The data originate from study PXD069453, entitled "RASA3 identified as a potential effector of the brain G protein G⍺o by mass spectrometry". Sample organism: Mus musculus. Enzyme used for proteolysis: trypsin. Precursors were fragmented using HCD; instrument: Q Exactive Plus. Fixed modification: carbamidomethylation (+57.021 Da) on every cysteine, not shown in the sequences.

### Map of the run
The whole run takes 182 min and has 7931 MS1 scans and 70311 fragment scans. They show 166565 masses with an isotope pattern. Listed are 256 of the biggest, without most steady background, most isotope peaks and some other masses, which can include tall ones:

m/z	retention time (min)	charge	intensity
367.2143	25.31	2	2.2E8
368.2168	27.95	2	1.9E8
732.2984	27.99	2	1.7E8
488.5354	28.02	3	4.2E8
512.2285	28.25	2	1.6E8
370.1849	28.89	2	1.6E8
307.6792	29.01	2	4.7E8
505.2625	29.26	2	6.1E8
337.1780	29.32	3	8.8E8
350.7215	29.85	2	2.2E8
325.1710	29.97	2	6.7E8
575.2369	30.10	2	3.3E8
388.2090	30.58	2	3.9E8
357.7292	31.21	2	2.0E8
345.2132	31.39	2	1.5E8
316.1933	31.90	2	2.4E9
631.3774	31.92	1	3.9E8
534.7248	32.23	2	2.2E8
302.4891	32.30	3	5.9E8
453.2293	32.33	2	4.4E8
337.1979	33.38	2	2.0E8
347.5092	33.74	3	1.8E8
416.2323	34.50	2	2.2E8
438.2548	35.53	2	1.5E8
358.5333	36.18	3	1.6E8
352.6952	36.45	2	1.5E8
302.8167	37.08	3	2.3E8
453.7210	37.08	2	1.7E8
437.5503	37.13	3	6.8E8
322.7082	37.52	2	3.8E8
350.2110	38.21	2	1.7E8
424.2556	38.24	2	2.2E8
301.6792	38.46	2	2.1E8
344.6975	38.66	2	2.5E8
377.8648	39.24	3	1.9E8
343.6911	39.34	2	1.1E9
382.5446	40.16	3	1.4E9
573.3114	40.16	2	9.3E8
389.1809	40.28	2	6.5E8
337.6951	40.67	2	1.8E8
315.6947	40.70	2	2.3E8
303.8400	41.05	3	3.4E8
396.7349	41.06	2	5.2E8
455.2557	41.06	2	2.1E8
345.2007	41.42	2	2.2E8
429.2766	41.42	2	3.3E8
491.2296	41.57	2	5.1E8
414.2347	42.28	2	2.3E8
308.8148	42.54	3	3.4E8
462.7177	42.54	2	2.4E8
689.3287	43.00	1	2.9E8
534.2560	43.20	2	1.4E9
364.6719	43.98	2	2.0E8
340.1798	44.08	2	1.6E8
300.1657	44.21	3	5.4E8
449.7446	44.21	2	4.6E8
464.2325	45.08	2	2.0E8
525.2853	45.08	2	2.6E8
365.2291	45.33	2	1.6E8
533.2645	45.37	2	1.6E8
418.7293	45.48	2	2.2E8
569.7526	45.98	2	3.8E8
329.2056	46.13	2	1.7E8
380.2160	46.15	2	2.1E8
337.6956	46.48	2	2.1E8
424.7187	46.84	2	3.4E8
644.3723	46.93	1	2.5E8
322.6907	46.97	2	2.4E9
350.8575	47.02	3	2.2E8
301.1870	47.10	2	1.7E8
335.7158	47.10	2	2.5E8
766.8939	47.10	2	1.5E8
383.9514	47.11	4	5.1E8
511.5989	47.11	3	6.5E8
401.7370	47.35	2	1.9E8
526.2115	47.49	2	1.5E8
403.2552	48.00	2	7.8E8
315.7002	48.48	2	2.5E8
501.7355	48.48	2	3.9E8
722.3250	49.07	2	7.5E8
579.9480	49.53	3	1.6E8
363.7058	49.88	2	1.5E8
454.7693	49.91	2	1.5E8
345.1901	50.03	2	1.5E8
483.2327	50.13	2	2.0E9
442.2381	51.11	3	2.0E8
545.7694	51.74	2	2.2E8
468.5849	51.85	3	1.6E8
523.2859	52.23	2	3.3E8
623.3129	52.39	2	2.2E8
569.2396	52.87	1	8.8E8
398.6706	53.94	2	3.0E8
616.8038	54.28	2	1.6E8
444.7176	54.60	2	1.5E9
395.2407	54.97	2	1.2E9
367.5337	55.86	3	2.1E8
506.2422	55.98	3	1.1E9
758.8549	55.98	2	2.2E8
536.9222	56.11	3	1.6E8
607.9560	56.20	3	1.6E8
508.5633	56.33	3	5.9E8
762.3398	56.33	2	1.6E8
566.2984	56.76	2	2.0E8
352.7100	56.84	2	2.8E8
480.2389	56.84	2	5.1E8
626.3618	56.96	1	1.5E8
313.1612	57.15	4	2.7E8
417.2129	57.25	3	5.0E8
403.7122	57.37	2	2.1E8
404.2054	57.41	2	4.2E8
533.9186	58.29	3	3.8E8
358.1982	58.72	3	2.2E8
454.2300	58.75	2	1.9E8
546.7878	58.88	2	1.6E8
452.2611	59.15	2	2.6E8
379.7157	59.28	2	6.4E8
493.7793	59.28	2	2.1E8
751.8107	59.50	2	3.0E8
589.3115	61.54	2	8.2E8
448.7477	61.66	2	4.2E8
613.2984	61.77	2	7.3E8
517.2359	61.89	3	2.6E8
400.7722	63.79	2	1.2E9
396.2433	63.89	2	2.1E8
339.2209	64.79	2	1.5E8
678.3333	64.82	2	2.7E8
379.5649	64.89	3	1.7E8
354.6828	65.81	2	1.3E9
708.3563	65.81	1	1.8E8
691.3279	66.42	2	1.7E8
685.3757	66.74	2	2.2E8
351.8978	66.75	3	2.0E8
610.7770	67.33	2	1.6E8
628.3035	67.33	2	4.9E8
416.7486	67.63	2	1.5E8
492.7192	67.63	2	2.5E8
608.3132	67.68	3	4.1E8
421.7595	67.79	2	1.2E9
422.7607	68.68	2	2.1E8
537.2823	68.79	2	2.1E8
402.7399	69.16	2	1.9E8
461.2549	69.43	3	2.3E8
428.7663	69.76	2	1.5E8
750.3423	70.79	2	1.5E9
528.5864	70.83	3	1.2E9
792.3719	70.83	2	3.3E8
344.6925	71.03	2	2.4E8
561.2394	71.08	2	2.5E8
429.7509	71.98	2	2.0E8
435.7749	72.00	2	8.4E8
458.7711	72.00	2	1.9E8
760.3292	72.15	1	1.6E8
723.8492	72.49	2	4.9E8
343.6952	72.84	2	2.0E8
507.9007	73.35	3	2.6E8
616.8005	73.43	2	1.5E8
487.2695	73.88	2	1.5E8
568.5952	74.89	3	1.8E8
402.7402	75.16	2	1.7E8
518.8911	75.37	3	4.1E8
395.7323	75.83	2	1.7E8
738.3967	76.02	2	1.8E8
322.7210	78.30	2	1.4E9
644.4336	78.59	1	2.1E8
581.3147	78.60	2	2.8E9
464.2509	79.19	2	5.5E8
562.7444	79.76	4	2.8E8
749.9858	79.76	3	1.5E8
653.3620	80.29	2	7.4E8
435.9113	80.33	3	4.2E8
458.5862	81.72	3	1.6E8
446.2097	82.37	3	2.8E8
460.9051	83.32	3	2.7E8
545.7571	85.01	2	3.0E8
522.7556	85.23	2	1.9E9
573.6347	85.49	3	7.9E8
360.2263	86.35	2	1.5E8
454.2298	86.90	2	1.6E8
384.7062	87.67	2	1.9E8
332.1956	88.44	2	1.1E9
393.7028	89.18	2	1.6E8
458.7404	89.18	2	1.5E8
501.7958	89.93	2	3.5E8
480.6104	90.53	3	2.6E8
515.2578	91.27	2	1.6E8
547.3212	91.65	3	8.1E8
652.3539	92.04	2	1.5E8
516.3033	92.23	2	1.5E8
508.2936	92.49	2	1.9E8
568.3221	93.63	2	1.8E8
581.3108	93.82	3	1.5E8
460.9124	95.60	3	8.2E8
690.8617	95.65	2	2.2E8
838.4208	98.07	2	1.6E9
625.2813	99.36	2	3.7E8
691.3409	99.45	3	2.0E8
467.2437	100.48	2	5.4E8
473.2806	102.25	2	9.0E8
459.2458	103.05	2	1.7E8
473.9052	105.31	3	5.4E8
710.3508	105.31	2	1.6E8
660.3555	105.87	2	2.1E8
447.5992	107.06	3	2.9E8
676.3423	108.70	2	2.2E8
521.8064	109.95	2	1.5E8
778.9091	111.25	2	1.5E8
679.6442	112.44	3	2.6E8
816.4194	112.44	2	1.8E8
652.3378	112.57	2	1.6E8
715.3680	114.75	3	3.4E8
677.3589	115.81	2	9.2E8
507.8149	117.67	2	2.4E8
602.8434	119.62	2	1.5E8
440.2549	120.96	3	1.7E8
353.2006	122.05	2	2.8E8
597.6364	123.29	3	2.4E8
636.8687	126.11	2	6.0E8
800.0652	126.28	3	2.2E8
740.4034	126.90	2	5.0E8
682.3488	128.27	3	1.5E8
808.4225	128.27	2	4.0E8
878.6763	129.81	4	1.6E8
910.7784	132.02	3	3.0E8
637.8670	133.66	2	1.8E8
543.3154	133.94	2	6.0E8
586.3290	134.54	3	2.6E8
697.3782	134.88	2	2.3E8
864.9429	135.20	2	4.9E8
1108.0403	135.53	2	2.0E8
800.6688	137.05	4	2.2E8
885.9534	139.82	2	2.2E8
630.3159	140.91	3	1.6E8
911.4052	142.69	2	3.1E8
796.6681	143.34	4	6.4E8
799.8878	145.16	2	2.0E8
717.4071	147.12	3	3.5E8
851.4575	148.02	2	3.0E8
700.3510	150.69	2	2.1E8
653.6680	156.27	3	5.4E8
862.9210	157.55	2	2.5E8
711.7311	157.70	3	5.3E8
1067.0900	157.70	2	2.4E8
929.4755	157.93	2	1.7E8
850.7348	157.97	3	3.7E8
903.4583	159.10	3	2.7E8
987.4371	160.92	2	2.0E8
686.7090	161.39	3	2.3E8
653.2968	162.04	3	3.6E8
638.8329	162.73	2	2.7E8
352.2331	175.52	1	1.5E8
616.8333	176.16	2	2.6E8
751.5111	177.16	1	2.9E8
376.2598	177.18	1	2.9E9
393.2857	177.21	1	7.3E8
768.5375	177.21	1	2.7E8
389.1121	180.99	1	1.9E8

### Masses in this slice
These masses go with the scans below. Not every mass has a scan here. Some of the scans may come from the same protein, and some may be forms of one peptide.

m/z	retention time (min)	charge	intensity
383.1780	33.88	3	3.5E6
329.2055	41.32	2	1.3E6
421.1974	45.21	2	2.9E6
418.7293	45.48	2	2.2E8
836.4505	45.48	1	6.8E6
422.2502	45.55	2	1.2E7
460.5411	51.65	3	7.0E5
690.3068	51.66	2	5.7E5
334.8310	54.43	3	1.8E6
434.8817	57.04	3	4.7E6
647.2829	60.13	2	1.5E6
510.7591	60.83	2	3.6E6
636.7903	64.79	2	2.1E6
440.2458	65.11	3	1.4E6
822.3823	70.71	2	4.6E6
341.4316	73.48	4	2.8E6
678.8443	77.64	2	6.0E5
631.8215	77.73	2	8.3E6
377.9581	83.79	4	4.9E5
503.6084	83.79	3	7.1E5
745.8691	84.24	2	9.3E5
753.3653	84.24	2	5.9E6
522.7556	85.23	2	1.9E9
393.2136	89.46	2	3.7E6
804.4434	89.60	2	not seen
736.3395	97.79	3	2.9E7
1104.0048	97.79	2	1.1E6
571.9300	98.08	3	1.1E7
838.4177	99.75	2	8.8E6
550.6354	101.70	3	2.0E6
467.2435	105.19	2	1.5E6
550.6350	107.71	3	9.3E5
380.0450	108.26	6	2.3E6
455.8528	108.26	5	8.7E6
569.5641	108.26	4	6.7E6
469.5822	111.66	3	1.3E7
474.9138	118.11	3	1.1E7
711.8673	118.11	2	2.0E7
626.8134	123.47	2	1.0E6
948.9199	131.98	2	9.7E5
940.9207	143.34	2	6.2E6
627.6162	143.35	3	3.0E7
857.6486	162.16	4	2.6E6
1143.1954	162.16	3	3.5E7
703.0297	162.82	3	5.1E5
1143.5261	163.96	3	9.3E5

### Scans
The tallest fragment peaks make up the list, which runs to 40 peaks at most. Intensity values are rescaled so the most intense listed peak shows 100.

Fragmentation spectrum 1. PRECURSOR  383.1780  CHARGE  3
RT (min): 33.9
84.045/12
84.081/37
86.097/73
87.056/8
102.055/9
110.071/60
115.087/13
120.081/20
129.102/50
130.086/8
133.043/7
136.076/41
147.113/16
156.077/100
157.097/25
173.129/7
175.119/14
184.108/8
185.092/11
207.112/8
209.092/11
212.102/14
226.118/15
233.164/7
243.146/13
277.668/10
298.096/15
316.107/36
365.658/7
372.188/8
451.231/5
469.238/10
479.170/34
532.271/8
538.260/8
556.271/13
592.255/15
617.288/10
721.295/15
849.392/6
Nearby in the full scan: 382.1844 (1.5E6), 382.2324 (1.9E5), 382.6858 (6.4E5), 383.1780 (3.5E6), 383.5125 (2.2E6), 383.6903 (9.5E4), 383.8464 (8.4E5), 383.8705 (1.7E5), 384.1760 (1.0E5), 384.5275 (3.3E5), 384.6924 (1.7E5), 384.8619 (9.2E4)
Annotated peaks: {"84.045": "immonium E-H2O", "84.081": "immonium K-NH3", "86.097": "immonium L/I", "87.056": "immonium N", "102.055": "immonium E", "110.071": "immonium H", "133.043": "immonium C(cam)", "136.076": "immonium Y", "156.077": "y1", "157.097": "a2", "184.108": "int. PN-CO", "185.092": "b2", "212.102": "int. PN", "243.146": "int. NK", "298.096": "y2-H2O", "316.107": "y2", "372.188": "int. NKE", "469.238": "int. PNKE", "479.170": "y3", "538.260": "b5-H2O", "556.271": "b5", "592.255": "y4", "721.295": "y5", "849.392": "y6"}
Candidate sequences:
1. SPNKEIYCH | 0.99

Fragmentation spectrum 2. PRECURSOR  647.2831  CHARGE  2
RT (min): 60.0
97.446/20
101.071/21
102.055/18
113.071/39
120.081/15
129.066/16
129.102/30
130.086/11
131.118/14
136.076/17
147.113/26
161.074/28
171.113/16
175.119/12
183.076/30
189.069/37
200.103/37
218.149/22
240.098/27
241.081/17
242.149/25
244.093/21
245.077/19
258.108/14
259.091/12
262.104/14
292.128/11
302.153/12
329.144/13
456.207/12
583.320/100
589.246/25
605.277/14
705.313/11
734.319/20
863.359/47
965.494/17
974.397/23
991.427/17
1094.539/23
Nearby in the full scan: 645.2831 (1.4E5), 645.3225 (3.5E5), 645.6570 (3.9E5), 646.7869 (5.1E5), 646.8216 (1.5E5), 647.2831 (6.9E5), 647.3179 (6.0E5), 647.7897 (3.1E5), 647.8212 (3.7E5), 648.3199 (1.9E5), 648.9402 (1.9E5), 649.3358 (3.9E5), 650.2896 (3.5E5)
Annotated peaks: {"101.071": "immonium Q", "102.055": "immonium E", "129.102": "y1-H2O", "130.086": "y1-NH3", "147.113": "y1", "161.074": "a2", "189.069": "b2", "218.149": "y2", "302.153": "b3", "605.277": "y5", "734.319": "y6", "863.359": "y7", "974.397": "y8-NH3", "991.427": "y8"}
Candidate sequences:
1. GMLQEEEEEAK via the M+1 peak | 0.90

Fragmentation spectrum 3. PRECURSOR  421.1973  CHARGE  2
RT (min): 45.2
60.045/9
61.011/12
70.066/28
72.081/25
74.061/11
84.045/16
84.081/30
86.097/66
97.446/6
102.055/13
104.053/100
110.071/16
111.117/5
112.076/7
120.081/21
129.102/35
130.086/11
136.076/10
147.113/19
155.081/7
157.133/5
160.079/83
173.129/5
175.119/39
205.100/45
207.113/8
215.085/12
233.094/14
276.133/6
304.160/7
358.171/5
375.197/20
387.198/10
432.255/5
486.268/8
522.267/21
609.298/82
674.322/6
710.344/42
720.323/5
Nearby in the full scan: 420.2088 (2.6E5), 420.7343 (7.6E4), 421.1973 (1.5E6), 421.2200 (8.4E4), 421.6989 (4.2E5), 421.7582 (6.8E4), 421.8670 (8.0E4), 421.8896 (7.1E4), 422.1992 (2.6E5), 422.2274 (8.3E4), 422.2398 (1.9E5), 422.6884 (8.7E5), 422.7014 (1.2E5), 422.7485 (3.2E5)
Annotated peaks: {"60.045": "immonium S", "74.061": "immonium T", "84.045": "immonium E-H2O", "102.055": "immonium E", "104.053": "immonium M", "120.081": "immonium F", "175.119": "y1", "205.100": "a2", "215.085": "b2-H2O", "233.094": "b2", "304.160": "y2", "358.171": "y3-NH3", "375.197": "y3", "522.267": "y4", "609.298": "y5", "710.344": "y6"}
Candidate sequences:
1. MTSFAER | 0.99

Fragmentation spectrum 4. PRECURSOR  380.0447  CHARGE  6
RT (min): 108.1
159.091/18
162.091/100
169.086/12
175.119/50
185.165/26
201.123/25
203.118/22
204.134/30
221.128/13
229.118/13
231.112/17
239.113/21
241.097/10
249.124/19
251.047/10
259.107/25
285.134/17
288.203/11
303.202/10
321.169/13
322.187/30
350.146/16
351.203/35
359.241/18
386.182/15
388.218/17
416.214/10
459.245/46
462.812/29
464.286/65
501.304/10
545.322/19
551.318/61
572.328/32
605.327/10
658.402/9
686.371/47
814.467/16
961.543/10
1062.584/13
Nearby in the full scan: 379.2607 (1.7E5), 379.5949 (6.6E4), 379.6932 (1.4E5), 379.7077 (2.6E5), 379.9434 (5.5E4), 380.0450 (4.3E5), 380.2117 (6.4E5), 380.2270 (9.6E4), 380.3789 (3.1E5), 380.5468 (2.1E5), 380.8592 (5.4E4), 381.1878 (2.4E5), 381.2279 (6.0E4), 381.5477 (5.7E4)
Annotated peaks: {"175.119": "y1", "322.187": "y2", "386.182": "int. THF", "388.218": "int. KTTG", "459.245": "y3", "572.328": "y4", "605.327": "y9^2", "686.371": "y5", "814.467": "y6", "961.543": "y7", "1062.584": "y8"}
Candidate sequences:
1. VKTTGIVETHFTFKNLHFR | 0.99

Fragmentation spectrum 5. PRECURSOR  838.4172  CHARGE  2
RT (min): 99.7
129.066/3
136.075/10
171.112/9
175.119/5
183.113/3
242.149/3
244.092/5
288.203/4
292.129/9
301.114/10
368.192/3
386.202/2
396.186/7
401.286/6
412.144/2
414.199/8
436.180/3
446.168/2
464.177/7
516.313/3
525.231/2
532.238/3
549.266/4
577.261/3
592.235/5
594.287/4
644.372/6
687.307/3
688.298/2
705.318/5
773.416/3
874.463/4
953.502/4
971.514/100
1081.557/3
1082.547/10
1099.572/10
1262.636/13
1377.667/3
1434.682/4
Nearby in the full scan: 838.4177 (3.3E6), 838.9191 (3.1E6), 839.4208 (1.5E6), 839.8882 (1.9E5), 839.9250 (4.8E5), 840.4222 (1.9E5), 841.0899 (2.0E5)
Annotated peaks: {"129.066": "int. GA", "136.075": "immonium Y", "171.112": "b2", "175.119": "y1", "242.149": "b3", "244.092": "int. QD", "288.203": "y2", "292.129": "int. YQ", "301.114": "int. GAGD", "386.202": "a5", "396.186": "b5-H2O", "401.286": "y3", "414.199": "b5", "464.177": "int. GDYQ", "516.313": "y4", "549.266": "a6", "577.261": "b6", "644.372": "y5", "687.307": "b7-H2O", "688.298": "b7-NH3", "705.318": "b7", "773.416": "y6", "874.463": "y7", "953.502": "y8-H2O", "971.514": "y8", "1081.557": "y9-H2O", "1082.547": "y9-NH3", "1099.572": "y9", "1262.636": "y10", "1377.667": "y11", "1434.682": "y12"}
Candidate sequences:
1. IGAGDYQPTEQDILR | 0.99

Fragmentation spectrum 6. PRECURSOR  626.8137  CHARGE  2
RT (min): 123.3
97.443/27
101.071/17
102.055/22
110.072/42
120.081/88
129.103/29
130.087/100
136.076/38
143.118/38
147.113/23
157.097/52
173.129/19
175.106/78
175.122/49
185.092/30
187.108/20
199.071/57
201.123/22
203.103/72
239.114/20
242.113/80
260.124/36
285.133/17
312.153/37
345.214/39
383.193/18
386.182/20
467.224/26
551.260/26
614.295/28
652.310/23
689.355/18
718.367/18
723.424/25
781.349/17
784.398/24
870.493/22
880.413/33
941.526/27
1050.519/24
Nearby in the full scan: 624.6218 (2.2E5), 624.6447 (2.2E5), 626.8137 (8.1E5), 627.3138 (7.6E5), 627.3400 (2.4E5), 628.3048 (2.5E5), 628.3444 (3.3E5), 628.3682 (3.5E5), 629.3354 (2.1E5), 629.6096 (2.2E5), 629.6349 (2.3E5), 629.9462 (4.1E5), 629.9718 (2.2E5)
Annotated peaks: {"102.055": "immonium E", "110.072": "immonium H", "120.081": "immonium F", "175.106": "a2", "185.092": "b2-H2O", "203.103": "b2", "242.113": "b3-H2O", "260.124": "b3", "386.182": "int. THF", "467.224": "int. VETH", "551.260": "y4", "652.310": "y5", "781.349": "y6", "880.413": "y7", "1050.519": "y9"}
Candidate sequences:
1. TTGIVETHFTF | 0.99

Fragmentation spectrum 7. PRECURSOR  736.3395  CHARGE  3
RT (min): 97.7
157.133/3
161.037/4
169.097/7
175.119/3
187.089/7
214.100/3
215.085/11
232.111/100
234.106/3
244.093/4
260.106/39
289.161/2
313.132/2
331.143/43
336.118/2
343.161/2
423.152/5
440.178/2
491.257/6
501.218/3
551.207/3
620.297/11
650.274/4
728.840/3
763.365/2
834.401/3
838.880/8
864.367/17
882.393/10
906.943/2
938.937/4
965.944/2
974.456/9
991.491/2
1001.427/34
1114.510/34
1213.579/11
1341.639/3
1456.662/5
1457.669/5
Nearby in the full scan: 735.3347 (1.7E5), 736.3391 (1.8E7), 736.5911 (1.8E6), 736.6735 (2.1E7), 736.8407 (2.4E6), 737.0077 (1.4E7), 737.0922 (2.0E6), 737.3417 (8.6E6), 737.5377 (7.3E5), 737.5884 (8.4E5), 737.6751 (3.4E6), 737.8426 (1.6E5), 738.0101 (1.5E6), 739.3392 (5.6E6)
Annotated peaks: {"175.119": "y1", "232.111": "a2", "244.093": "int. DQ", "260.106": "b2", "289.161": "y2", "313.132": "b3-H2O", "331.143": "b3", "336.118": "int. GYD", "343.161": "int. DQV", "423.152": "int. SGYD", "491.257": "y4", "501.218": "y8^2", "620.297": "y5", "728.840": "y12^2", "838.880": "y14^2", "864.367": "y7", "882.393": "y15^2", "938.937": "y16^2", "965.944": "y17-NH3^2", "974.456": "y17^2", "1001.427": "y8", "1114.510": "y9", "1213.579": "y10", "1341.639": "y11", "1456.662": "y12", "1457.669": "y12+i"}
Candidate sequences:
1. CVALSGYDQVLHEDETTNR | 0.99

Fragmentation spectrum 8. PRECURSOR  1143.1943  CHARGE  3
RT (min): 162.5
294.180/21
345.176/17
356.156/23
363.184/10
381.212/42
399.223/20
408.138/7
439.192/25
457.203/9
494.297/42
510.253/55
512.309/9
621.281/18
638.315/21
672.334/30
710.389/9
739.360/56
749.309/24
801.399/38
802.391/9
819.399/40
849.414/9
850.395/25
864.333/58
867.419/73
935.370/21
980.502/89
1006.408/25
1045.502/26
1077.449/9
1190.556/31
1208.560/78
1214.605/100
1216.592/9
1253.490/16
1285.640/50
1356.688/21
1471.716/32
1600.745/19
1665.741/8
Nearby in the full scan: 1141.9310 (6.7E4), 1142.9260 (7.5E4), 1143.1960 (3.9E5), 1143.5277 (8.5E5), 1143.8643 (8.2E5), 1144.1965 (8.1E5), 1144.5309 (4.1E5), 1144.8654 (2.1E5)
Annotated peaks: {"345.176": "y3-H2O", "356.156": "int. PGSN", "363.184": "y3", "381.212": "b4-H2O", "399.223": "b4", "408.138": "int. YED", "457.203": "int. PGSNT", "494.297": "b5-H2O", "510.253": "y4", "512.309": "b5", "621.281": "y5-NH3", "638.315": "y5", "672.334": "b6", "739.360": "y6", "801.399": "b7-H2O", "819.399": "b7", "849.414": "y7-H2O", "850.395": "y7-NH3", "867.419": "y7", "980.502": "y8", "1045.502": "b9", "1190.556": "b10-H2O", "1208.560": "b10", "1214.605": "y10", "1285.640": "y11", "1356.688": "y12", "1471.716": "y13", "1600.745": "y14"}
Candidate sequences:
1. SPLTICFPEYPGSNTYEDAAAYIQTQFESK | 0.99

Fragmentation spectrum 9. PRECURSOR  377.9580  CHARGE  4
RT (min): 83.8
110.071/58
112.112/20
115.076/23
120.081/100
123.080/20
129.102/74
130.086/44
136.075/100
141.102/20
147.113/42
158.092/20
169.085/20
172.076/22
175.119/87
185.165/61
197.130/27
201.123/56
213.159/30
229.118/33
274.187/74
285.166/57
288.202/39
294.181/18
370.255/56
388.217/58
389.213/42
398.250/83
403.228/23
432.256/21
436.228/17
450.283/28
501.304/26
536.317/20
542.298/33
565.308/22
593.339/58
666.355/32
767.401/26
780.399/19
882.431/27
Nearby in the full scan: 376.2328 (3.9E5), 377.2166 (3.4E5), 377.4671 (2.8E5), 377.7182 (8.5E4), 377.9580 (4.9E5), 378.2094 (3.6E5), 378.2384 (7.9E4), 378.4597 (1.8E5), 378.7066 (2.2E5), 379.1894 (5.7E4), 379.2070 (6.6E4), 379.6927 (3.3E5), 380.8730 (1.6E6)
Annotated peaks: {"110.071": "immonium H", "120.081": "immonium F", "129.102": "y1-H2O", "130.086": "y1-NH3", "147.113": "y1", "294.181": "y2", "388.217": "b4", "501.304": "b5", "542.298": "y4", "780.399": "y6"}
Candidate sequences:
1. KTTGIVETHFTFK | 0.99

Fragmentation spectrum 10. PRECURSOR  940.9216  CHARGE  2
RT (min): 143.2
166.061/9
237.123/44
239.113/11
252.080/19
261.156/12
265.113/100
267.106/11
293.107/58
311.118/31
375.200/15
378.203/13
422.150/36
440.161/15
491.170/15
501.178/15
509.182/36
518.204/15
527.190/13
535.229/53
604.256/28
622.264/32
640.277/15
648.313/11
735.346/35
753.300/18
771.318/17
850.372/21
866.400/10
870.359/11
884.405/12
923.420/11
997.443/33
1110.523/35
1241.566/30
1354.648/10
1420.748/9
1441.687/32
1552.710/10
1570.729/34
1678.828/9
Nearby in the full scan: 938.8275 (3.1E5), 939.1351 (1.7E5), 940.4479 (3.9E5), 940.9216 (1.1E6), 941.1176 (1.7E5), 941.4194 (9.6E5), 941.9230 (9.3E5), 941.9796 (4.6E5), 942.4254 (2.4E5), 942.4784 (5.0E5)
Annotated peaks: {"261.156": "y2", "293.107": "b2-H2O", "311.118": "b2", "375.200": "y3", "422.150": "b3-H2O", "440.161": "b3", "509.182": "b4-H2O", "518.204": "y4-NH3", "527.190": "b4", "535.229": "y4", "622.264": "b5-H2O", "640.277": "b5", "648.313": "y5", "735.346": "y6", "753.300": "b6-H2O", "771.318": "b6", "850.372": "y7", "866.400": "b7-H2O", "884.405": "b7", "997.443": "y8", "1110.523": "y9", "1241.566": "y10", "1354.648": "y11", "1441.687": "y12", "1552.710": "y13-H2O", "1570.729": "y13"}
Candidate sequences:
1. (+26.02)-M(+15.99)HESLMLFDSICNNK | 0.85

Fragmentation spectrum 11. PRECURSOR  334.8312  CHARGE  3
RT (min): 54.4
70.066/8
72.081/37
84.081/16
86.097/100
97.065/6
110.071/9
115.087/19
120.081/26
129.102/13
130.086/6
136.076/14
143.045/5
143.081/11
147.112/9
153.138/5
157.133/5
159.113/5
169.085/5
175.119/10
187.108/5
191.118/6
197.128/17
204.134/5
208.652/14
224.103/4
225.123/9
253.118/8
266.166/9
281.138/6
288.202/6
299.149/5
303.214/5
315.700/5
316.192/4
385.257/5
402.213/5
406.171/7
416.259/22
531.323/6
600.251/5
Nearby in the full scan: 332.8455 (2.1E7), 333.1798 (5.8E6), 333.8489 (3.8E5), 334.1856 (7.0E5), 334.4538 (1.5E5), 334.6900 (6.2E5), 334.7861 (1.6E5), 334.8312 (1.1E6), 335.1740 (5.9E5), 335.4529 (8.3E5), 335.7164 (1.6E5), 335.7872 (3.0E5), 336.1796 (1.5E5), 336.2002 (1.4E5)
Annotated peaks: {"86.097": "immonium L/I", "110.071": "immonium H", "120.081": "immonium F", "136.076": "immonium Y", "157.133": "a2", "406.171": "y3", "600.251": "y5"}
Candidate sequences:
1. IAAFGHHSY | 0.35
2. HKCQASSGK | 0.30
The fragments do not clearly separate these candidates.

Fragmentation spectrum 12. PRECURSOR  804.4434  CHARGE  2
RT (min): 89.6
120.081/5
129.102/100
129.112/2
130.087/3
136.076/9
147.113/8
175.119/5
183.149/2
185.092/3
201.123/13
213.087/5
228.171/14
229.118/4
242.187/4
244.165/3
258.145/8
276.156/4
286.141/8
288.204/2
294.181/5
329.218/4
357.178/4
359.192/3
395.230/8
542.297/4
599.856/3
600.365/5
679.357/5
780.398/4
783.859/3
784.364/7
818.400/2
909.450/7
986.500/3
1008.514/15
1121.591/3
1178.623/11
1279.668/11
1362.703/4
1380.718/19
Relative to scan 9, the neutral mass is about 99.07 Da heavier. Shared peaks include that scan's y1, y2, y4 and y6. Shifted by that mass: scan 9's b5 to 600.365 (b6 here).
Annotated peaks: {"120.081": "immonium F", "129.102": "y1-H2O", "130.087": "y1-NH3", "147.113": "y1", "201.123": "int. VE-CO", "228.171": "b2", "229.118": "int. VE", "294.181": "y2", "329.218": "b3", "395.230": "y3", "542.297": "y4", "600.365": "b6", "679.357": "y5", "780.398": "y6", "909.450": "y7", "1008.514": "y8", "1121.591": "y9", "1178.623": "y10", "1279.668": "y11", "1362.703": "y12-H2O", "1380.718": "y12"}
Candidate sequences:
1. VKTTGIVETHFTFK | 0.99

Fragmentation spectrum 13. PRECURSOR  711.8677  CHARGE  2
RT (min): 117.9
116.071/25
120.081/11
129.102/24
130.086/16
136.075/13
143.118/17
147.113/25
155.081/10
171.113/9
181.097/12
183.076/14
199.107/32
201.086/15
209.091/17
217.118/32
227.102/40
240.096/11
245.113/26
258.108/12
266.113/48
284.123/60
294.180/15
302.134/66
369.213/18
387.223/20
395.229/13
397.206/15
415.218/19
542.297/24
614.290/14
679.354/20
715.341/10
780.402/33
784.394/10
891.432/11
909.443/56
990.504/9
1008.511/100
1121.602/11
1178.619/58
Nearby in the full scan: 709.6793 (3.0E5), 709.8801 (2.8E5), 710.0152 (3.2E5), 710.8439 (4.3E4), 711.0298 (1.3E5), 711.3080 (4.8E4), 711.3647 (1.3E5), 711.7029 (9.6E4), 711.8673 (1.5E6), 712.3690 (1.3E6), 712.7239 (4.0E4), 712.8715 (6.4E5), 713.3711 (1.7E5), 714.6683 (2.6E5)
Relative to scan 9, this peptide measures about 86.08 Da lighter. Shared peaks include that scan's y1, y2, y4 and y6. Shifted by that mass: that scan's b4 to 302.134 (b3 here), b5 to 415.218 (b4 here).
Annotated peaks: {"116.071": "a1", "120.081": "immonium F", "129.102": "y1-H2O", "130.086": "y1-NH3", "143.118": "int. GI-CO", "147.113": "y1", "171.113": "int. GI", "217.118": "a2", "227.102": "b2-H2O", "245.113": "b2", "284.123": "b3-H2O", "294.180": "y2", "302.134": "b3", "387.223": "a4", "395.229": "y3", "397.206": "b4-H2O", "415.218": "b4", "542.297": "y4", "679.354": "y5", "780.402": "y6", "891.432": "y7-H2O", "909.443": "y7", "990.504": "y8-H2O", "1008.511": "y8", "1121.602": "y9", "1178.619": "y10"}
Candidate sequences:
1. (+42.01)-TTGIVETHFTFK | 0.90

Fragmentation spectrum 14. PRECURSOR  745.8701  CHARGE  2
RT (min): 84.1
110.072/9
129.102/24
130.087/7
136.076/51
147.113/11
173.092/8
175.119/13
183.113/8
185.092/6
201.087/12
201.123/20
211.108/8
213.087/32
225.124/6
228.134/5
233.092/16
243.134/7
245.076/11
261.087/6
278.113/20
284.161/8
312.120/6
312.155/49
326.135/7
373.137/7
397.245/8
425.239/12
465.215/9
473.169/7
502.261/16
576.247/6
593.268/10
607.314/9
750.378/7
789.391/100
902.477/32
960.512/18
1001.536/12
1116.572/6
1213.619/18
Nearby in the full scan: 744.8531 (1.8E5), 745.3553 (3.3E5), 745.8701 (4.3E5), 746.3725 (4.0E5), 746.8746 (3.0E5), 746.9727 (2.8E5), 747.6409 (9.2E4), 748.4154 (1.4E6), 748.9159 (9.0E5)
Annotated peaks: {"129.102": "y1-H2O", "130.087": "y1-NH3", "136.076": "immonium Y", "147.113": "y1", "185.092": "int. PN(+0.98)-CO", "213.087": "int. PN(+0.98)", "228.134": "int. VQ", "261.087": "b2-NH3", "278.113": "b2", "312.155": "int. PN(+0.98)V", "425.239": "int. PN(+0.98)VL", "465.215": "y4", "473.169": "b4-NH3", "576.247": "y5-NH3", "593.268": "y5", "607.314": "y11^2", "789.391": "y7", "902.477": "y8", "1001.536": "y9", "1116.572": "y10", "1213.619": "y11"}
Candidate sequences:
1. YNPN(+0.98)VLPVQCTGK | 0.99

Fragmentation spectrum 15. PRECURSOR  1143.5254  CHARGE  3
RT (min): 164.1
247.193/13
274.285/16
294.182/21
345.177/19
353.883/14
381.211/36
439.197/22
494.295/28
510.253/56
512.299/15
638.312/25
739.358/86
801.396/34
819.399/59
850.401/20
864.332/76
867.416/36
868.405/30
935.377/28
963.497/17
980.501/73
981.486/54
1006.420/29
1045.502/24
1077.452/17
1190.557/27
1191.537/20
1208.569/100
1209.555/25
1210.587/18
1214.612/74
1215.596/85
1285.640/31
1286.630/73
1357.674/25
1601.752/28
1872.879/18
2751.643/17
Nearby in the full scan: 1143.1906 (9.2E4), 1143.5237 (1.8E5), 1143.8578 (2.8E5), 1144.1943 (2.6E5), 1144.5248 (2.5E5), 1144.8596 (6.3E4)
Annotated peaks: {"345.177": "y3-H2O", "381.211": "b4-H2O", "494.295": "b5-H2O", "510.253": "y4", "512.299": "b5", "638.312": "y5", "739.358": "y6", "801.396": "b7-H2O", "819.399": "b7", "850.401": "y7-H2O", "868.405": "y7", "963.497": "y8-H2O", "981.486": "y8", "1045.502": "b9", "1190.557": "b10-H2O", "1208.569": "b10", "1215.596": "y10", "1286.630": "y11", "1357.674": "y12", "1601.752": "y14"}
Candidate sequences:
1. SPLTICFPEYPGSNTYEDAAAYIQ(+0.98)TQFESK | 0.45
2. SPLTICFPEYPGSNTYEDAAAYIQTQFESK via the M+1 peak | 0.25
Either deamidation, or the instrument picked a heavier isotope.

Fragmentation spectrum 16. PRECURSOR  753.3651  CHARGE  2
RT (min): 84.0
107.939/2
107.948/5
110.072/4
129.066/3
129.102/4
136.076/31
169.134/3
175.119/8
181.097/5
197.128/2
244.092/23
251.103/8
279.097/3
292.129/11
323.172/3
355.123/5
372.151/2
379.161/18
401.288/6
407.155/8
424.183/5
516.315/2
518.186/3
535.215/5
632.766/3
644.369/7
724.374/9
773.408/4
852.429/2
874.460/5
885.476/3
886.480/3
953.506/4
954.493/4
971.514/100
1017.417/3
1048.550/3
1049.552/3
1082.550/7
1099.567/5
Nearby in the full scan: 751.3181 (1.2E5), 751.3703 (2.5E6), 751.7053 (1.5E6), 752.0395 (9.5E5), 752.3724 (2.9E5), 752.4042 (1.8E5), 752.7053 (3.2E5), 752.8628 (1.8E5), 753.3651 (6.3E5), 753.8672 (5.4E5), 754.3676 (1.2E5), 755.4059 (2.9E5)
Compared with scan 5, the neutral mass is about 170.10 Da lighter. Shared peaks include scan 5's y1, y3, y4, y5, y6, y7, y8 and y9. Shifted by that mass: that scan's b5 to 244.092 (b3 here), b6 to 407.155 (b4 here), b7 to 535.215 (b5 here).
Annotated peaks: {"129.066": "b2", "136.076": "immonium Y", "175.119": "y1", "244.092": "b3", "251.103": "int. DY-CO", "279.097": "int. DY", "292.129": "int. YQ", "379.161": "a4", "401.288": "y3", "407.155": "b4", "516.315": "y4", "518.186": "b5-NH3", "535.215": "b5", "644.369": "y5", "773.408": "y6", "874.460": "y7", "953.506": "y8-H2O", "954.493": "y8-NH3", "971.514": "y8", "1082.550": "y9-NH3", "1099.567": "y9"}
Candidate sequences:
1. AGDYQPTEQDILR | 0.99

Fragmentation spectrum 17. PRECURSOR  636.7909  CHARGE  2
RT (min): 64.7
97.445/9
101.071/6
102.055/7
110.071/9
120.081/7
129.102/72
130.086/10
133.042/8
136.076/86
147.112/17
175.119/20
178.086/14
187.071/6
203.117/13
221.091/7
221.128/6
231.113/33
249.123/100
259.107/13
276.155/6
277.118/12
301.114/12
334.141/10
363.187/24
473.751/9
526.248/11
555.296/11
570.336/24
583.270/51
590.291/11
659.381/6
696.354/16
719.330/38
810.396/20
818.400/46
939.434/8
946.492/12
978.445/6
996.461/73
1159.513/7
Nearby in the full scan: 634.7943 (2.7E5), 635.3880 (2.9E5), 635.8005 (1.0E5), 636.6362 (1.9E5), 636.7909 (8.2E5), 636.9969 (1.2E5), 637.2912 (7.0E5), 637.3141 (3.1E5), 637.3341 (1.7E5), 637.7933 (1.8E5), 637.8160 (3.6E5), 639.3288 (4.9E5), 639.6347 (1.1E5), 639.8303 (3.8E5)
Annotated peaks: {"102.055": "immonium E", "129.102": "y1-H2O", "130.086": "y1-NH3", "136.076": "immonium Y", "147.112": "y1", "187.071": "int. GE", "221.091": "int. YG", "249.123": "a2", "259.107": "b2-H2O", "276.155": "y2", "277.118": "b2", "301.114": "int. GEN", "334.141": "b3", "363.187": "y3", "526.248": "y4", "583.270": "y5", "696.354": "y6", "810.396": "y7", "939.434": "y8", "978.445": "y9-H2O", "996.461": "y9", "1159.513": "y10"}
Candidate sequences:
1. (+42.01)-AYGENIGYSEK | 0.80

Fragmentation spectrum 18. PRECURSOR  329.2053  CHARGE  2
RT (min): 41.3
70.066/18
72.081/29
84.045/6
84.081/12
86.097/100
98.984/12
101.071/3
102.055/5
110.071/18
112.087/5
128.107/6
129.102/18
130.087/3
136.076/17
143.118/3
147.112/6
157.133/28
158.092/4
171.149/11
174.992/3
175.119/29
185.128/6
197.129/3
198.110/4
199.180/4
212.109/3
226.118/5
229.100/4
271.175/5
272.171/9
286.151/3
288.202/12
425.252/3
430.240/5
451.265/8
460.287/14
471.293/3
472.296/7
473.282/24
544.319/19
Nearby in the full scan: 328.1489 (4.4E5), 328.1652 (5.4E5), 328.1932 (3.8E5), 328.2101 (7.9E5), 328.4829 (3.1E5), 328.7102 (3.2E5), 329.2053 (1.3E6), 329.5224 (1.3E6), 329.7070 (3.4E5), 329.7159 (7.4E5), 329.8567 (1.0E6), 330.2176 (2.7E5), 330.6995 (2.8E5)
Annotated peaks: {"86.097": "immonium L/I", "112.087": "immonium R-NH3", "157.133": "a2", "158.092": "y1-NH3", "175.119": "y1", "185.128": "b2", "473.282": "y5", "544.319": "y6"}
Candidate sequences:
1. LAGALGR | 0.90

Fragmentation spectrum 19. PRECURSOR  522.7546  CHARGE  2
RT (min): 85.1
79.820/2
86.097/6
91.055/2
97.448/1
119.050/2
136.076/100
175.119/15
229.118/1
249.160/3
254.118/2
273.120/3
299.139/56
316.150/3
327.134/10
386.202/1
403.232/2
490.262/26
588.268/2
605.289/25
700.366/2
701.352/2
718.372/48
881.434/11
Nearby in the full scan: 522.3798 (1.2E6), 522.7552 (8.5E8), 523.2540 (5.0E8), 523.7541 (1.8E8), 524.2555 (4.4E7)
Annotated peaks: {"86.097": "immonium L/I", "136.076": "immonium Y", "175.119": "y1", "229.118": "int. LD", "273.120": "y2-NH3", "299.139": "a2", "316.150": "int. LDS", "327.134": "b2", "386.202": "y3-NH3", "403.232": "y3", "490.262": "y4", "588.268": "y5-NH3", "605.289": "y5", "700.366": "y6-H2O", "701.352": "y6-NH3", "718.372": "y6", "881.434": "y7"}
Candidate sequences:
1. YYLDSLDR | 0.99

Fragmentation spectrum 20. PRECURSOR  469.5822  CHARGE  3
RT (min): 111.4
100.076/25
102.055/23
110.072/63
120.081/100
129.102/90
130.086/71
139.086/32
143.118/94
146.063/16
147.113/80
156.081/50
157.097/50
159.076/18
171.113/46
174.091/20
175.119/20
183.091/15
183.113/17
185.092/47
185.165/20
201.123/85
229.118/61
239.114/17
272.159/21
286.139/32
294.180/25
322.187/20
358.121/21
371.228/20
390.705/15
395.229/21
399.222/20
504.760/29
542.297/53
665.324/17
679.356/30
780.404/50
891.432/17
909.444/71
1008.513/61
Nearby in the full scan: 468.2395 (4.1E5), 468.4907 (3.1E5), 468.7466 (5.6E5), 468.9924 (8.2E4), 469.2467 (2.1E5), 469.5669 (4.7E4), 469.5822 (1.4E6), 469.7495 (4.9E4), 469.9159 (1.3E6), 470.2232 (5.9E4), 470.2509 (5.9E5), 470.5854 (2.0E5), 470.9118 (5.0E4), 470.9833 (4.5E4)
Against scan 13, this peptide measures about 16.00 Da lighter. Recurring here: scan 13's y1, y2, y3, y4, y5, y6, y7 and y8. Shifted by that mass: that scan's b2 to 229.118, b3 to 286.139, b4 to 399.222.
Annotated peaks: {"100.076": "a1", "102.055": "immonium E", "110.072": "immonium H", "120.081": "immonium F", "129.102": "y1-H2O", "130.086": "y1-NH3", "143.118": "int. GI-CO", "147.113": "y1", "159.076": "int. TG", "171.113": "int. GI", "201.123": "a2", "229.118": "b2", "239.114": "int. TH", "272.159": "int. TGI", "286.139": "b3", "294.180": "y2", "371.228": "a4", "390.705": "y6^2", "395.229": "y3", "399.222": "b4", "504.760": "y8^2", "542.297": "y4", "679.356": "y5", "780.404": "y6", "891.432": "y7-H2O", "909.444": "y7", "1008.513": "y8"}
Candidate sequences:
1. (+26.02)-TTGIVETHFTFK | 0.80

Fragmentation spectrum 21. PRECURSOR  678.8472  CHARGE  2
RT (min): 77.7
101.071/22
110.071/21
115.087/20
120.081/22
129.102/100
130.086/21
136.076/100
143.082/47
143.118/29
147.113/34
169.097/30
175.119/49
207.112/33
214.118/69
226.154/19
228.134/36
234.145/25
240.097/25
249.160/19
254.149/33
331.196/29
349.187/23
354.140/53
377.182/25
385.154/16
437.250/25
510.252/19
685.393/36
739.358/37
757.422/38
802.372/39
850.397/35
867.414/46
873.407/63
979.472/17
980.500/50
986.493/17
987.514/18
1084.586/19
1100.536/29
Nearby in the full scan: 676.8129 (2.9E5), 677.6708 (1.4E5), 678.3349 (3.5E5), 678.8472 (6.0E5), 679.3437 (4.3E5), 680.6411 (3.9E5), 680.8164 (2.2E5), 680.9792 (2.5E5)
Against scan 8, this peptide measures about 2070.88 Da lighter. Recurring here: scan 8's y4, y6, y7 and y8.
Annotated peaks: {"101.071": "immonium Q", "115.087": "a2", "120.081": "immonium F", "129.102": "y1-H2O", "130.086": "y1-NH3", "136.076": "immonium Y", "143.082": "b2", "147.113": "y1", "214.118": "b3", "234.145": "y2", "349.187": "a4", "377.182": "b4", "510.252": "y4", "739.358": "y6", "850.397": "y7-NH3", "867.414": "y7", "980.500": "y8"}
Candidate sequences:
1. AAAYIQTQFESK | 0.90

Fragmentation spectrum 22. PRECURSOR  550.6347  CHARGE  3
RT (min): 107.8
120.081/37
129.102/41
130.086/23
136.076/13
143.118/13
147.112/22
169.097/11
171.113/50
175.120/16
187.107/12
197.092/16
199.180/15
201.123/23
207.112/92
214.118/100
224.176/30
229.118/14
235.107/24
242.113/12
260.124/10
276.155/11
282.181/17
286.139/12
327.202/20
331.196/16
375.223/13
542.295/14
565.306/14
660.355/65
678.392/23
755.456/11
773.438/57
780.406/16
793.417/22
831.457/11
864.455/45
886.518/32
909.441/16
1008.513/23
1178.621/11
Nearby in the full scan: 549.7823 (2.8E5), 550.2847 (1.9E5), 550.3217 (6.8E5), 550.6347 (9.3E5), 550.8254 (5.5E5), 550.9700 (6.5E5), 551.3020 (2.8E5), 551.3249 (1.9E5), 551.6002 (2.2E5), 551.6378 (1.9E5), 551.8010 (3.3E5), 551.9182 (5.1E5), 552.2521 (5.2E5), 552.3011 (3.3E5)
Annotated peaks: {"120.081": "immonium F", "129.102": "y1-H2O", "130.086": "y1-NH3", "147.112": "y1", "542.295": "y4", "780.406": "y6", "909.441": "y7", "1008.513": "y8", "1178.621": "y10"}
Candidate sequences:
1. (+42.01)-VKTTGIVETHFTFK | 0.35

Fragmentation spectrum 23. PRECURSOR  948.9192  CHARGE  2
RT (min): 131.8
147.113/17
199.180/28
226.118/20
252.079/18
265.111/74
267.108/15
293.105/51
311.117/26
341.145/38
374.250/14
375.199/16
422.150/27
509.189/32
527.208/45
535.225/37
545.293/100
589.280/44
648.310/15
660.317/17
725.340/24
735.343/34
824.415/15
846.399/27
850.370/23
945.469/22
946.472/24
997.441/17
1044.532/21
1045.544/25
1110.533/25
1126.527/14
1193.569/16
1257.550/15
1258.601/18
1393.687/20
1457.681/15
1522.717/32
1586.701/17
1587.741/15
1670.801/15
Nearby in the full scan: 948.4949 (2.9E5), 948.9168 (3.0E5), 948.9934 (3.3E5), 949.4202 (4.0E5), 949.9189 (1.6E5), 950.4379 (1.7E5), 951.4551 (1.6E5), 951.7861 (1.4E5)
Relative to scan 10, this peptide measures about 16.00 Da heavier. The peaks in common include scan 10's b2, y3, y4, y5, y6, y7, y8 and y9. Moved by the same mass: scan 10's y10 to 1257.550, y12 to 1457.681, y13 to 1586.701.
Annotated peaks: {"147.113": "y1", "293.105": "b2-H2O", "311.117": "b2", "375.199": "y3", "422.150": "b3-H2O", "509.189": "b4-H2O", "535.225": "y4", "648.310": "y5", "735.343": "y6", "850.370": "y7", "997.441": "y8", "1110.533": "y9", "1257.550": "y10", "1457.681": "y12", "1522.717": "y13-CH4SO", "1586.701": "y13"}
Candidate sequences:
1. (+42.01)-MHESLM(+15.99)LFDSICNNK | 0.65

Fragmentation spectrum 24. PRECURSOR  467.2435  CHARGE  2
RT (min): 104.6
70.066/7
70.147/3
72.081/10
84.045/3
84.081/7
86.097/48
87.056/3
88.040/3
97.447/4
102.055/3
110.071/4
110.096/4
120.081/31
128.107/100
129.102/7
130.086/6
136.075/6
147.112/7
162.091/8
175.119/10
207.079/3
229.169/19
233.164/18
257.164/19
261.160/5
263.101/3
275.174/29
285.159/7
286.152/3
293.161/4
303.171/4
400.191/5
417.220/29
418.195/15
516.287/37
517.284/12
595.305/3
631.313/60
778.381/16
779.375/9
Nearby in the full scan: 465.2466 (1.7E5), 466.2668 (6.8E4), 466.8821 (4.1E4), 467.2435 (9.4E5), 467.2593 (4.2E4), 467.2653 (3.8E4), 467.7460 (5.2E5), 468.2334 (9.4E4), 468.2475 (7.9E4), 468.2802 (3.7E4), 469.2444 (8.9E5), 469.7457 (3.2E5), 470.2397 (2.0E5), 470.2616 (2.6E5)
Annotated peaks: {"72.081": "immonium V", "84.045": "immonium Q-NH3", "86.097": "immonium L/I", "88.040": "immonium D", "120.081": "immonium F", "128.107": "a1", "175.119": "y1", "263.101": "int. FD", "275.174": "a2", "285.159": "b2-H2O", "286.152": "y2-NH3", "303.171": "b2", "400.191": "b3-H2O", "417.220": "y4", "418.195": "b3", "516.287": "y5", "631.313": "b6", "778.381": "y7"}
Candidate sequences:
1. (+42.01)-LFDVGGQR | 0.90

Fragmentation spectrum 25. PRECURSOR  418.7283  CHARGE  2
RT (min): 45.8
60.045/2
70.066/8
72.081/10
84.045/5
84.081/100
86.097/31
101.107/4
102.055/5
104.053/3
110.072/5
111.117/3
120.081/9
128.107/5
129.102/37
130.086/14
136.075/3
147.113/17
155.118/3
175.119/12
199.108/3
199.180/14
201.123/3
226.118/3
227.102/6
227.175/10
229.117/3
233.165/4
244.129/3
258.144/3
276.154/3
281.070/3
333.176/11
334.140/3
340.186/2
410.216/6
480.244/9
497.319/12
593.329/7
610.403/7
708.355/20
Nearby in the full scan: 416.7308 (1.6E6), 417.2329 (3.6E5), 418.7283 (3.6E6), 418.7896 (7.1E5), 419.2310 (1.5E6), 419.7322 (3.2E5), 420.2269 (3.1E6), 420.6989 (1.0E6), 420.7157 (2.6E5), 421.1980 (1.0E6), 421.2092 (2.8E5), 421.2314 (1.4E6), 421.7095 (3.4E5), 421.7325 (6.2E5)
Annotated peaks: {"84.045": "immonium E-H2O", "84.081": "immonium K-NH3", "86.097": "immonium L/I", "101.107": "a1", "102.055": "immonium E", "120.081": "immonium F", "129.102": "y1-H2O", "130.086": "y1-NH3", "147.113": "y1", "226.118": "b2-H2O", "227.102": "b2-NH3", "244.129": "b2", "258.144": "y2-H2O", "276.154": "y2", "333.176": "y3", "334.140": "int. FGE", "340.186": "b3-NH3", "410.216": "precursor-NH3^2", "480.244": "y4", "593.329": "y5", "708.355": "y6"}
Candidate sequences:
1. KDLFGEK | 0.99

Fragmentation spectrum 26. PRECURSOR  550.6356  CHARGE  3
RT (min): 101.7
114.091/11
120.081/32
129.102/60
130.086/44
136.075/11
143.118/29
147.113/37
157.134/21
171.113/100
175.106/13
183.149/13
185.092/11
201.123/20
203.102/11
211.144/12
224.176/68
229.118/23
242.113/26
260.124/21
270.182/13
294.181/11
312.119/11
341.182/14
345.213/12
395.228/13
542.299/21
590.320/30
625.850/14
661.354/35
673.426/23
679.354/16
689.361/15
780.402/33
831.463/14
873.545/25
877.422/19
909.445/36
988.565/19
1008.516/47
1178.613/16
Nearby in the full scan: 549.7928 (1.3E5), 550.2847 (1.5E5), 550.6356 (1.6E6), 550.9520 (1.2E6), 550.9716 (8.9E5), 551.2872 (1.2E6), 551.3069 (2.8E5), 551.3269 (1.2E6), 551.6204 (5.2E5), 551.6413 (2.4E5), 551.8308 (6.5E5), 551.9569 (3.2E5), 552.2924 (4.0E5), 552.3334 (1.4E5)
Against scan 12, this peptide measures about 42.01 Da heavier. The peaks in common include scan 12's y2, y3, y4, y5, y6, y7, y8 and y10. Shifted by that mass: scan 12's b2 to 270.182.
Annotated peaks: {"114.091": "a1", "120.081": "immonium F", "129.102": "y1-H2O", "130.086": "y1-NH3", "147.113": "y1", "242.113": "int. TTG-H2O", "260.124": "int. TTG", "270.182": "b2", "294.181": "y2", "395.228": "y3", "542.299": "y4", "679.354": "y5", "780.402": "y6", "909.445": "y7", "1008.516": "y8", "1178.613": "y10"}
Candidate sequences:
1. (+42.01)-VKTTGIVETHFTFK | 0.80
2. VK(+42.01)TTGIVETHFTFK | 0.05
These differ only in where the modification sits.

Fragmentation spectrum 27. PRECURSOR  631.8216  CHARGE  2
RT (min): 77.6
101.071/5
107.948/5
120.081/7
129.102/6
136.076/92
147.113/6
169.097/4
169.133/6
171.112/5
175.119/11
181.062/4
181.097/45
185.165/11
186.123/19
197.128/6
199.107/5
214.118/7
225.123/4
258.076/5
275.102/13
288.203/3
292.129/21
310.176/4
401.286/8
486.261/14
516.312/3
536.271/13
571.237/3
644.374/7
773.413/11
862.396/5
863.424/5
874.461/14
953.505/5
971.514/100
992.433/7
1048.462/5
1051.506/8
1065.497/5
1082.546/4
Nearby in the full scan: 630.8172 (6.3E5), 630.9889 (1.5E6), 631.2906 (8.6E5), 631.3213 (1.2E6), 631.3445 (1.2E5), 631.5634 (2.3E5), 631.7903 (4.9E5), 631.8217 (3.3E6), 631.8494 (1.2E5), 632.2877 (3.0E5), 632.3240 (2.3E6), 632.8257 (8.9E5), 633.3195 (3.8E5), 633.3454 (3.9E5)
Against scan 16, the neutral mass is about 243.09 Da lighter. Shared peaks include that scan's y1, y3, y4, y5, y6, y7 and y8. Shifted by that mass: that scan's b5 to 292.129 (b2 here).
Annotated peaks: {"101.071": "immonium Q", "136.076": "immonium Y", "171.112": "int. PT-CO", "175.119": "y1", "181.097": "int. PT-H2O", "199.107": "int. PT", "275.102": "b2-NH3", "288.203": "y2", "292.129": "b2", "401.286": "y3", "486.261": "y8^2", "516.312": "y4", "571.237": "int. PTEQD", "644.374": "y5", "773.413": "y6", "874.461": "y7", "953.505": "y8-H2O", "971.514": "y8", "1082.546": "y9-NH3"}
Candidate sequences:
1. YQPTEQDILR | 0.99

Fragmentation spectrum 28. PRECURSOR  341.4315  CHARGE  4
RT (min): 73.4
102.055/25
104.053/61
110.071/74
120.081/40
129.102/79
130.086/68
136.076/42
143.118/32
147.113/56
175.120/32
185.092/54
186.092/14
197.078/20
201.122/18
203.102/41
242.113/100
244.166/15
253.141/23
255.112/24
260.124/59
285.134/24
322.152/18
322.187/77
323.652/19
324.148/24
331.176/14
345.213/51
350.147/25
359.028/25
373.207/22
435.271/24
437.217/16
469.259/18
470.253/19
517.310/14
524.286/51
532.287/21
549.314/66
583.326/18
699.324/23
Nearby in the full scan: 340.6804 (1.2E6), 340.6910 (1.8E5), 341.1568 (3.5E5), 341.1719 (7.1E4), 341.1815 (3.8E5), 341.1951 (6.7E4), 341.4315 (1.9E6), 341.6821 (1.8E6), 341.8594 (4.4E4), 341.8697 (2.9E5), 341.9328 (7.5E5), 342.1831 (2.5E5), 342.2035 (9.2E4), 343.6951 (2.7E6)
Annotated peaks: {"102.055": "immonium E", "110.071": "immonium H", "120.081": "immonium F", "129.102": "y1-H2O", "130.086": "y1-NH3", "147.113": "y1", "185.092": "b2-H2O", "203.102": "b2", "242.113": "b3-H2O", "260.124": "b3", "285.134": "int. HF", "331.176": "y5^2", "345.213": "a4", "373.207": "b4", "437.217": "y7-H2O^2", "524.286": "y4"}
Candidate sequences:
1. TTGIVETHFT(-18.01)FK | 0.85

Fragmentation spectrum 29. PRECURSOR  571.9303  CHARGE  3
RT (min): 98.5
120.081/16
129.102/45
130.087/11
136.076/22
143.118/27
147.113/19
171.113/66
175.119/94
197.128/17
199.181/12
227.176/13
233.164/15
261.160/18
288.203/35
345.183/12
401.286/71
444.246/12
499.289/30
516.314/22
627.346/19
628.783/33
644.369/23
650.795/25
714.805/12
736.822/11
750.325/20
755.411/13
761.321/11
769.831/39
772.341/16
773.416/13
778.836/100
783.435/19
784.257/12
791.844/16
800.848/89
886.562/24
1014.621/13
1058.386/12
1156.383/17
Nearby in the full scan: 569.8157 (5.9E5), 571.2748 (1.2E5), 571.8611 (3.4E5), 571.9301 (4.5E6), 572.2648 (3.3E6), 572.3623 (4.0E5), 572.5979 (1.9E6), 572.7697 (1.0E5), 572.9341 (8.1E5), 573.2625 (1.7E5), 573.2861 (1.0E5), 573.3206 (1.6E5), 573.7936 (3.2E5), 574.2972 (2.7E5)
Against scan 5, the neutral mass is about 37.95 Da heavier. Recurring here: that scan's b2, y1, y2, y3, y4, y5 and y6.
Annotated peaks: {"136.076": "immonium Y", "143.118": "a2", "171.113": "b2", "175.119": "y1", "199.181": "int. IL-CO", "227.176": "int. IL", "288.203": "y2", "401.286": "y3", "499.289": "y4-NH3", "516.314": "y4", "627.346": "y5-NH3", "644.369": "y5", "736.822": "y12^2", "755.411": "y6-H2O", "772.341": "y13^2", "773.416": "y6", "791.844": "y14-H2O^2", "800.848": "y14^2"}
Candidate sequences:
1. IGAGDYQPTEQDILR with a calcium ion in place of two protons (+37.947 Da) (unlocalised) | 0.90

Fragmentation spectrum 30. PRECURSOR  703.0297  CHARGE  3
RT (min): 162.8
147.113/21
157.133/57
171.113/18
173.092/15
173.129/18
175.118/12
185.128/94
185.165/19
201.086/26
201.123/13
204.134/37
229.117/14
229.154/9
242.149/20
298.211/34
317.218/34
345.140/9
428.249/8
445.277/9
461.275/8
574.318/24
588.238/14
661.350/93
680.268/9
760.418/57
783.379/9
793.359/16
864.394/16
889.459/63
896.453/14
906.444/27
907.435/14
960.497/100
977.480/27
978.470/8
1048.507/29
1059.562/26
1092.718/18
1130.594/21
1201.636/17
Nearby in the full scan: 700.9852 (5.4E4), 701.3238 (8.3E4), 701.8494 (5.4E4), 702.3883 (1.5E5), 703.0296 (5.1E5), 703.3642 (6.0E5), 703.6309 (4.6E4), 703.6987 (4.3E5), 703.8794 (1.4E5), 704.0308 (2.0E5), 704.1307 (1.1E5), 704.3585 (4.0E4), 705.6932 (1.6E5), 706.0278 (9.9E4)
Annotated peaks: {"147.113": "y1", "157.133": "a2", "171.113": "int. AV", "173.092": "int. AE-CO", "185.128": "b2", "201.086": "int. AE", "201.123": "int. EV-CO", "204.134": "y2", "229.117": "int. EV", "242.149": "int. QL", "298.211": "b3", "317.218": "y3", "345.140": "int. SEQ", "428.249": "y4-NH3", "445.277": "y4", "461.275": "b4", "574.318": "y5", "661.350": "y6", "760.418": "y7", "889.459": "y8", "906.444": "b9", "960.497": "y9", "977.480": "b10", "1048.507": "b11", "1059.562": "y10", "1130.594": "y11", "1201.636": "y12"}
Candidate sequences:
1. ALIYGGEMAAAVAEVSEQLGK | 0.99

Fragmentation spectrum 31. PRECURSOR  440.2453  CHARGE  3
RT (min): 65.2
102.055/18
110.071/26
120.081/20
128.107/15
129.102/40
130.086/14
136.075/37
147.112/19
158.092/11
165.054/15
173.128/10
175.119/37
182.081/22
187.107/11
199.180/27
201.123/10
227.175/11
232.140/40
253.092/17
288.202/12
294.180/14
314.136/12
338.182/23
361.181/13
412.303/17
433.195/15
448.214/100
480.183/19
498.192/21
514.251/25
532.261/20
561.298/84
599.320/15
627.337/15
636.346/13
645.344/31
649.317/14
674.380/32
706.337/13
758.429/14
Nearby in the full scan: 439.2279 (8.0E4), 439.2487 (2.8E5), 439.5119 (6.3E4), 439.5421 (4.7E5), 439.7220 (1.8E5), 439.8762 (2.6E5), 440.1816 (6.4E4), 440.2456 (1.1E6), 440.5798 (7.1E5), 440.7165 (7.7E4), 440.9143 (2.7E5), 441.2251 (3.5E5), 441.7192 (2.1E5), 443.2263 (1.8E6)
Annotated peaks: {"102.055": "immonium E", "110.071": "immonium H", "158.092": "y1-NH3", "173.128": "int. TV-CO", "175.119": "y1", "199.180": "int. LL-CO", "201.123": "int. TV", "227.175": "int. LL", "232.140": "y2", "314.136": "b3-H2O", "338.182": "int. HTV", "361.181": "y3", "433.195": "b4", "448.214": "y4", "514.251": "b5-H2O", "532.261": "b5", "561.298": "y5", "627.337": "b6-H2O", "645.344": "b6", "674.380": "y6", "758.429": "b7"}
Candidate sequences:
1. GHHTVLLLSEGR | 0.99

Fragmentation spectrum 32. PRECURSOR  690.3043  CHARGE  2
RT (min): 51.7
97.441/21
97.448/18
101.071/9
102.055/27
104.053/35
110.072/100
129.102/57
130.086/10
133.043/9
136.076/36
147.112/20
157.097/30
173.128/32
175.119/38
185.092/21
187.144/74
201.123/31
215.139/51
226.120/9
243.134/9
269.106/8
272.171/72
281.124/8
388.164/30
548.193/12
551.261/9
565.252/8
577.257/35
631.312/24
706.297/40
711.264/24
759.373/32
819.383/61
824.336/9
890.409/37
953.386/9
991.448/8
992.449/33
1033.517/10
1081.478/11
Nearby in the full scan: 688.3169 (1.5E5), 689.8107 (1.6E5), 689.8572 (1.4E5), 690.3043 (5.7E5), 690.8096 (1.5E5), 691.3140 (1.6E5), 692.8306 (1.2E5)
Relative to scan 1, this peptide measures about 232.08 Da heavier. Shared peaks include scan 1's b2. Shifted by that mass: scan 1's y1 to 388.164 (y3 here), y2 to 548.193 (y4 here), y3 to 711.264 (y5 here), y4 to 824.336 (y6 here), y5 to 953.386 (y7 here).
Annotated peaks: {"102.055": "y1-H2O", "104.053": "immonium M", "110.072": "immonium H", "133.043": "immonium C(cam)", "136.076": "immonium Y", "157.097": "a2", "185.092": "b2", "281.124": "b3-H2O", "388.164": "y3", "548.193": "y4", "565.252": "b9^2", "711.264": "y5", "824.336": "y6", "953.386": "y7", "992.449": "b8", "1081.478": "y8"}
Candidate sequences:
1. SPNKEIYCHMT | 0.99

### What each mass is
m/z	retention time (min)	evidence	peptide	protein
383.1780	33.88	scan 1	SPNKEIYCH	Gnao1
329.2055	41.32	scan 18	LAGALGR	Ugt8
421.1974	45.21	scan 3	MTSFAER	Camsap3 (or a close relative)
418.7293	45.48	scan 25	KDLFGEK	Gnao1
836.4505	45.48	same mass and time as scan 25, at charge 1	KDLFGEK	Gnao1
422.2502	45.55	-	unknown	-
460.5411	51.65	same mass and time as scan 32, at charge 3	SPNKEIYCHMT	Gnao1
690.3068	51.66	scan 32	SPNKEIYCHMT	Gnao1
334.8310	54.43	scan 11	IAAFGHHSY (only a guess)	Slc27a1, if the peptide is right
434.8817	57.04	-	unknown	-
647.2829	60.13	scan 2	GMLQEEEEEAK via the M+1 peak	-
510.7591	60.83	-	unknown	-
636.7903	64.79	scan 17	(+42.01)-AYGENIGYSEK (uncertain)	Atp1b1, if the peptide is right
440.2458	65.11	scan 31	GHHTVLLLSEGR	Ugt8
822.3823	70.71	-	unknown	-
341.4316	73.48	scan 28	TTGIVETHFT(-18.01)FK	Gnao1 (or a close relative)
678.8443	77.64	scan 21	AAAYIQTQFESK	Gnao1
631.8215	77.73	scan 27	YQPTEQDILR	Gnao1
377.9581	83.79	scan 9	KTTGIVETHFTFK	Gnao1 (or a close relative)
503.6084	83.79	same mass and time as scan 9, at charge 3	KTTGIVETHFTFK	Gnao1 (or a close relative)
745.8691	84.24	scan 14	YNPN(+0.98)VLPVQCTGK	Atp1b1
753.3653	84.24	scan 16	AGDYQPTEQDILR	Gnao1
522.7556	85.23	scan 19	YYLDSLDR	Gnao1
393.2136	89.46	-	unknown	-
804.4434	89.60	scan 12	VKTTGIVETHFTFK	Gnao1 (or a close relative)
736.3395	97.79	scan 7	CVALSGYDQVLHEDETTNR	Gnao1
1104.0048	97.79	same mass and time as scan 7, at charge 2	CVALSGYDQVLHEDETTNR	Gnao1
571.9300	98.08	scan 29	IGAGDYQPTEQDILR with a calcium ion in place of two protons (+37.947 Da); the site is not settled	Gnao1
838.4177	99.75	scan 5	IGAGDYQPTEQDILR	Gnao1
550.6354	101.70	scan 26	(+42.01)-VKTTGIVETHFTFK (site uncertain)	Gnao1 (or a close relative)
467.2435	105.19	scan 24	(+42.01)-LFDVGGQR	Gnao1
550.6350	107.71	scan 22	(+42.01)-VKTTGIVETHFTFK (only a guess)	Gnao1 (or a close relative), if the peptide is right
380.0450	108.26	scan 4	VKTTGIVETHFTFKNLHFR	Gnao1
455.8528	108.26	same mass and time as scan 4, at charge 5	VKTTGIVETHFTFKNLHFR	Gnao1
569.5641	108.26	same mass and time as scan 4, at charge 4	VKTTGIVETHFTFKNLHFR	Gnao1
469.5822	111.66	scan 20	(+26.02)-TTGIVETHFTFK (uncertain)	Gnao1 (or a close relative), if the peptide is right
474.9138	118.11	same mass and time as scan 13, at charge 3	(+42.01)-TTGIVETHFTFK	Gnao1 (or a close relative)
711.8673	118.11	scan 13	(+42.01)-TTGIVETHFTFK	Gnao1 (or a close relative)
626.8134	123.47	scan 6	TTGIVETHFTF	Gnao1 (or a close relative)
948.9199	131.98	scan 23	(+42.01)-MHESLM(+15.99)LFDSICNNK (uncertain)	Gnao1, if the peptide is right
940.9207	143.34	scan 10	(+26.02)-M(+15.99)HESLMLFDSICNNK	Gnao1
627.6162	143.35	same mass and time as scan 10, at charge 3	(+26.02)-M(+15.99)HESLMLFDSICNNK	Gnao1
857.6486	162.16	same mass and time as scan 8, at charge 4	SPLTICFPEYPGSNTYEDAAAYIQTQFESK	Gnao1
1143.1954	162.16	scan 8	SPLTICFPEYPGSNTYEDAAAYIQTQFESK	Gnao1
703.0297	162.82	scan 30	ALIYGGEMAAAVAEVSEQLGK	Slc27a1
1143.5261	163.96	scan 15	SPLTICFPEYPGSNTYEDAAAYIQ(+0.98)TQFESK (only a guess)	Gnao1, if the peptide is right

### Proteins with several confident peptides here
- Scans 1, 4, 5, 6, 7, 8, 9, 10, 12, 13, 16, 19, 21, 24, 25, 26, 27, 28, 29 and 32: 17 peptides of Guanine nucleotide-binding protein G(o) subunit alpha (Gnao1, P18872). These scans cover residues 155-177, 180-206, 225-258, 272-278, 282-311 and 314-324 of its 354 residues. 4 of the peptides could also come from a close relative. Scans 15, 20, 22 and 23 may belong here too.
- Scans 18 and 31: 2 peptides of 2-hydroxyacylsphingosine 1-beta-galactosyltransferase (Ugt8, Q64676). These scans cover residues 49-60 and 308-314 of its 541 residues.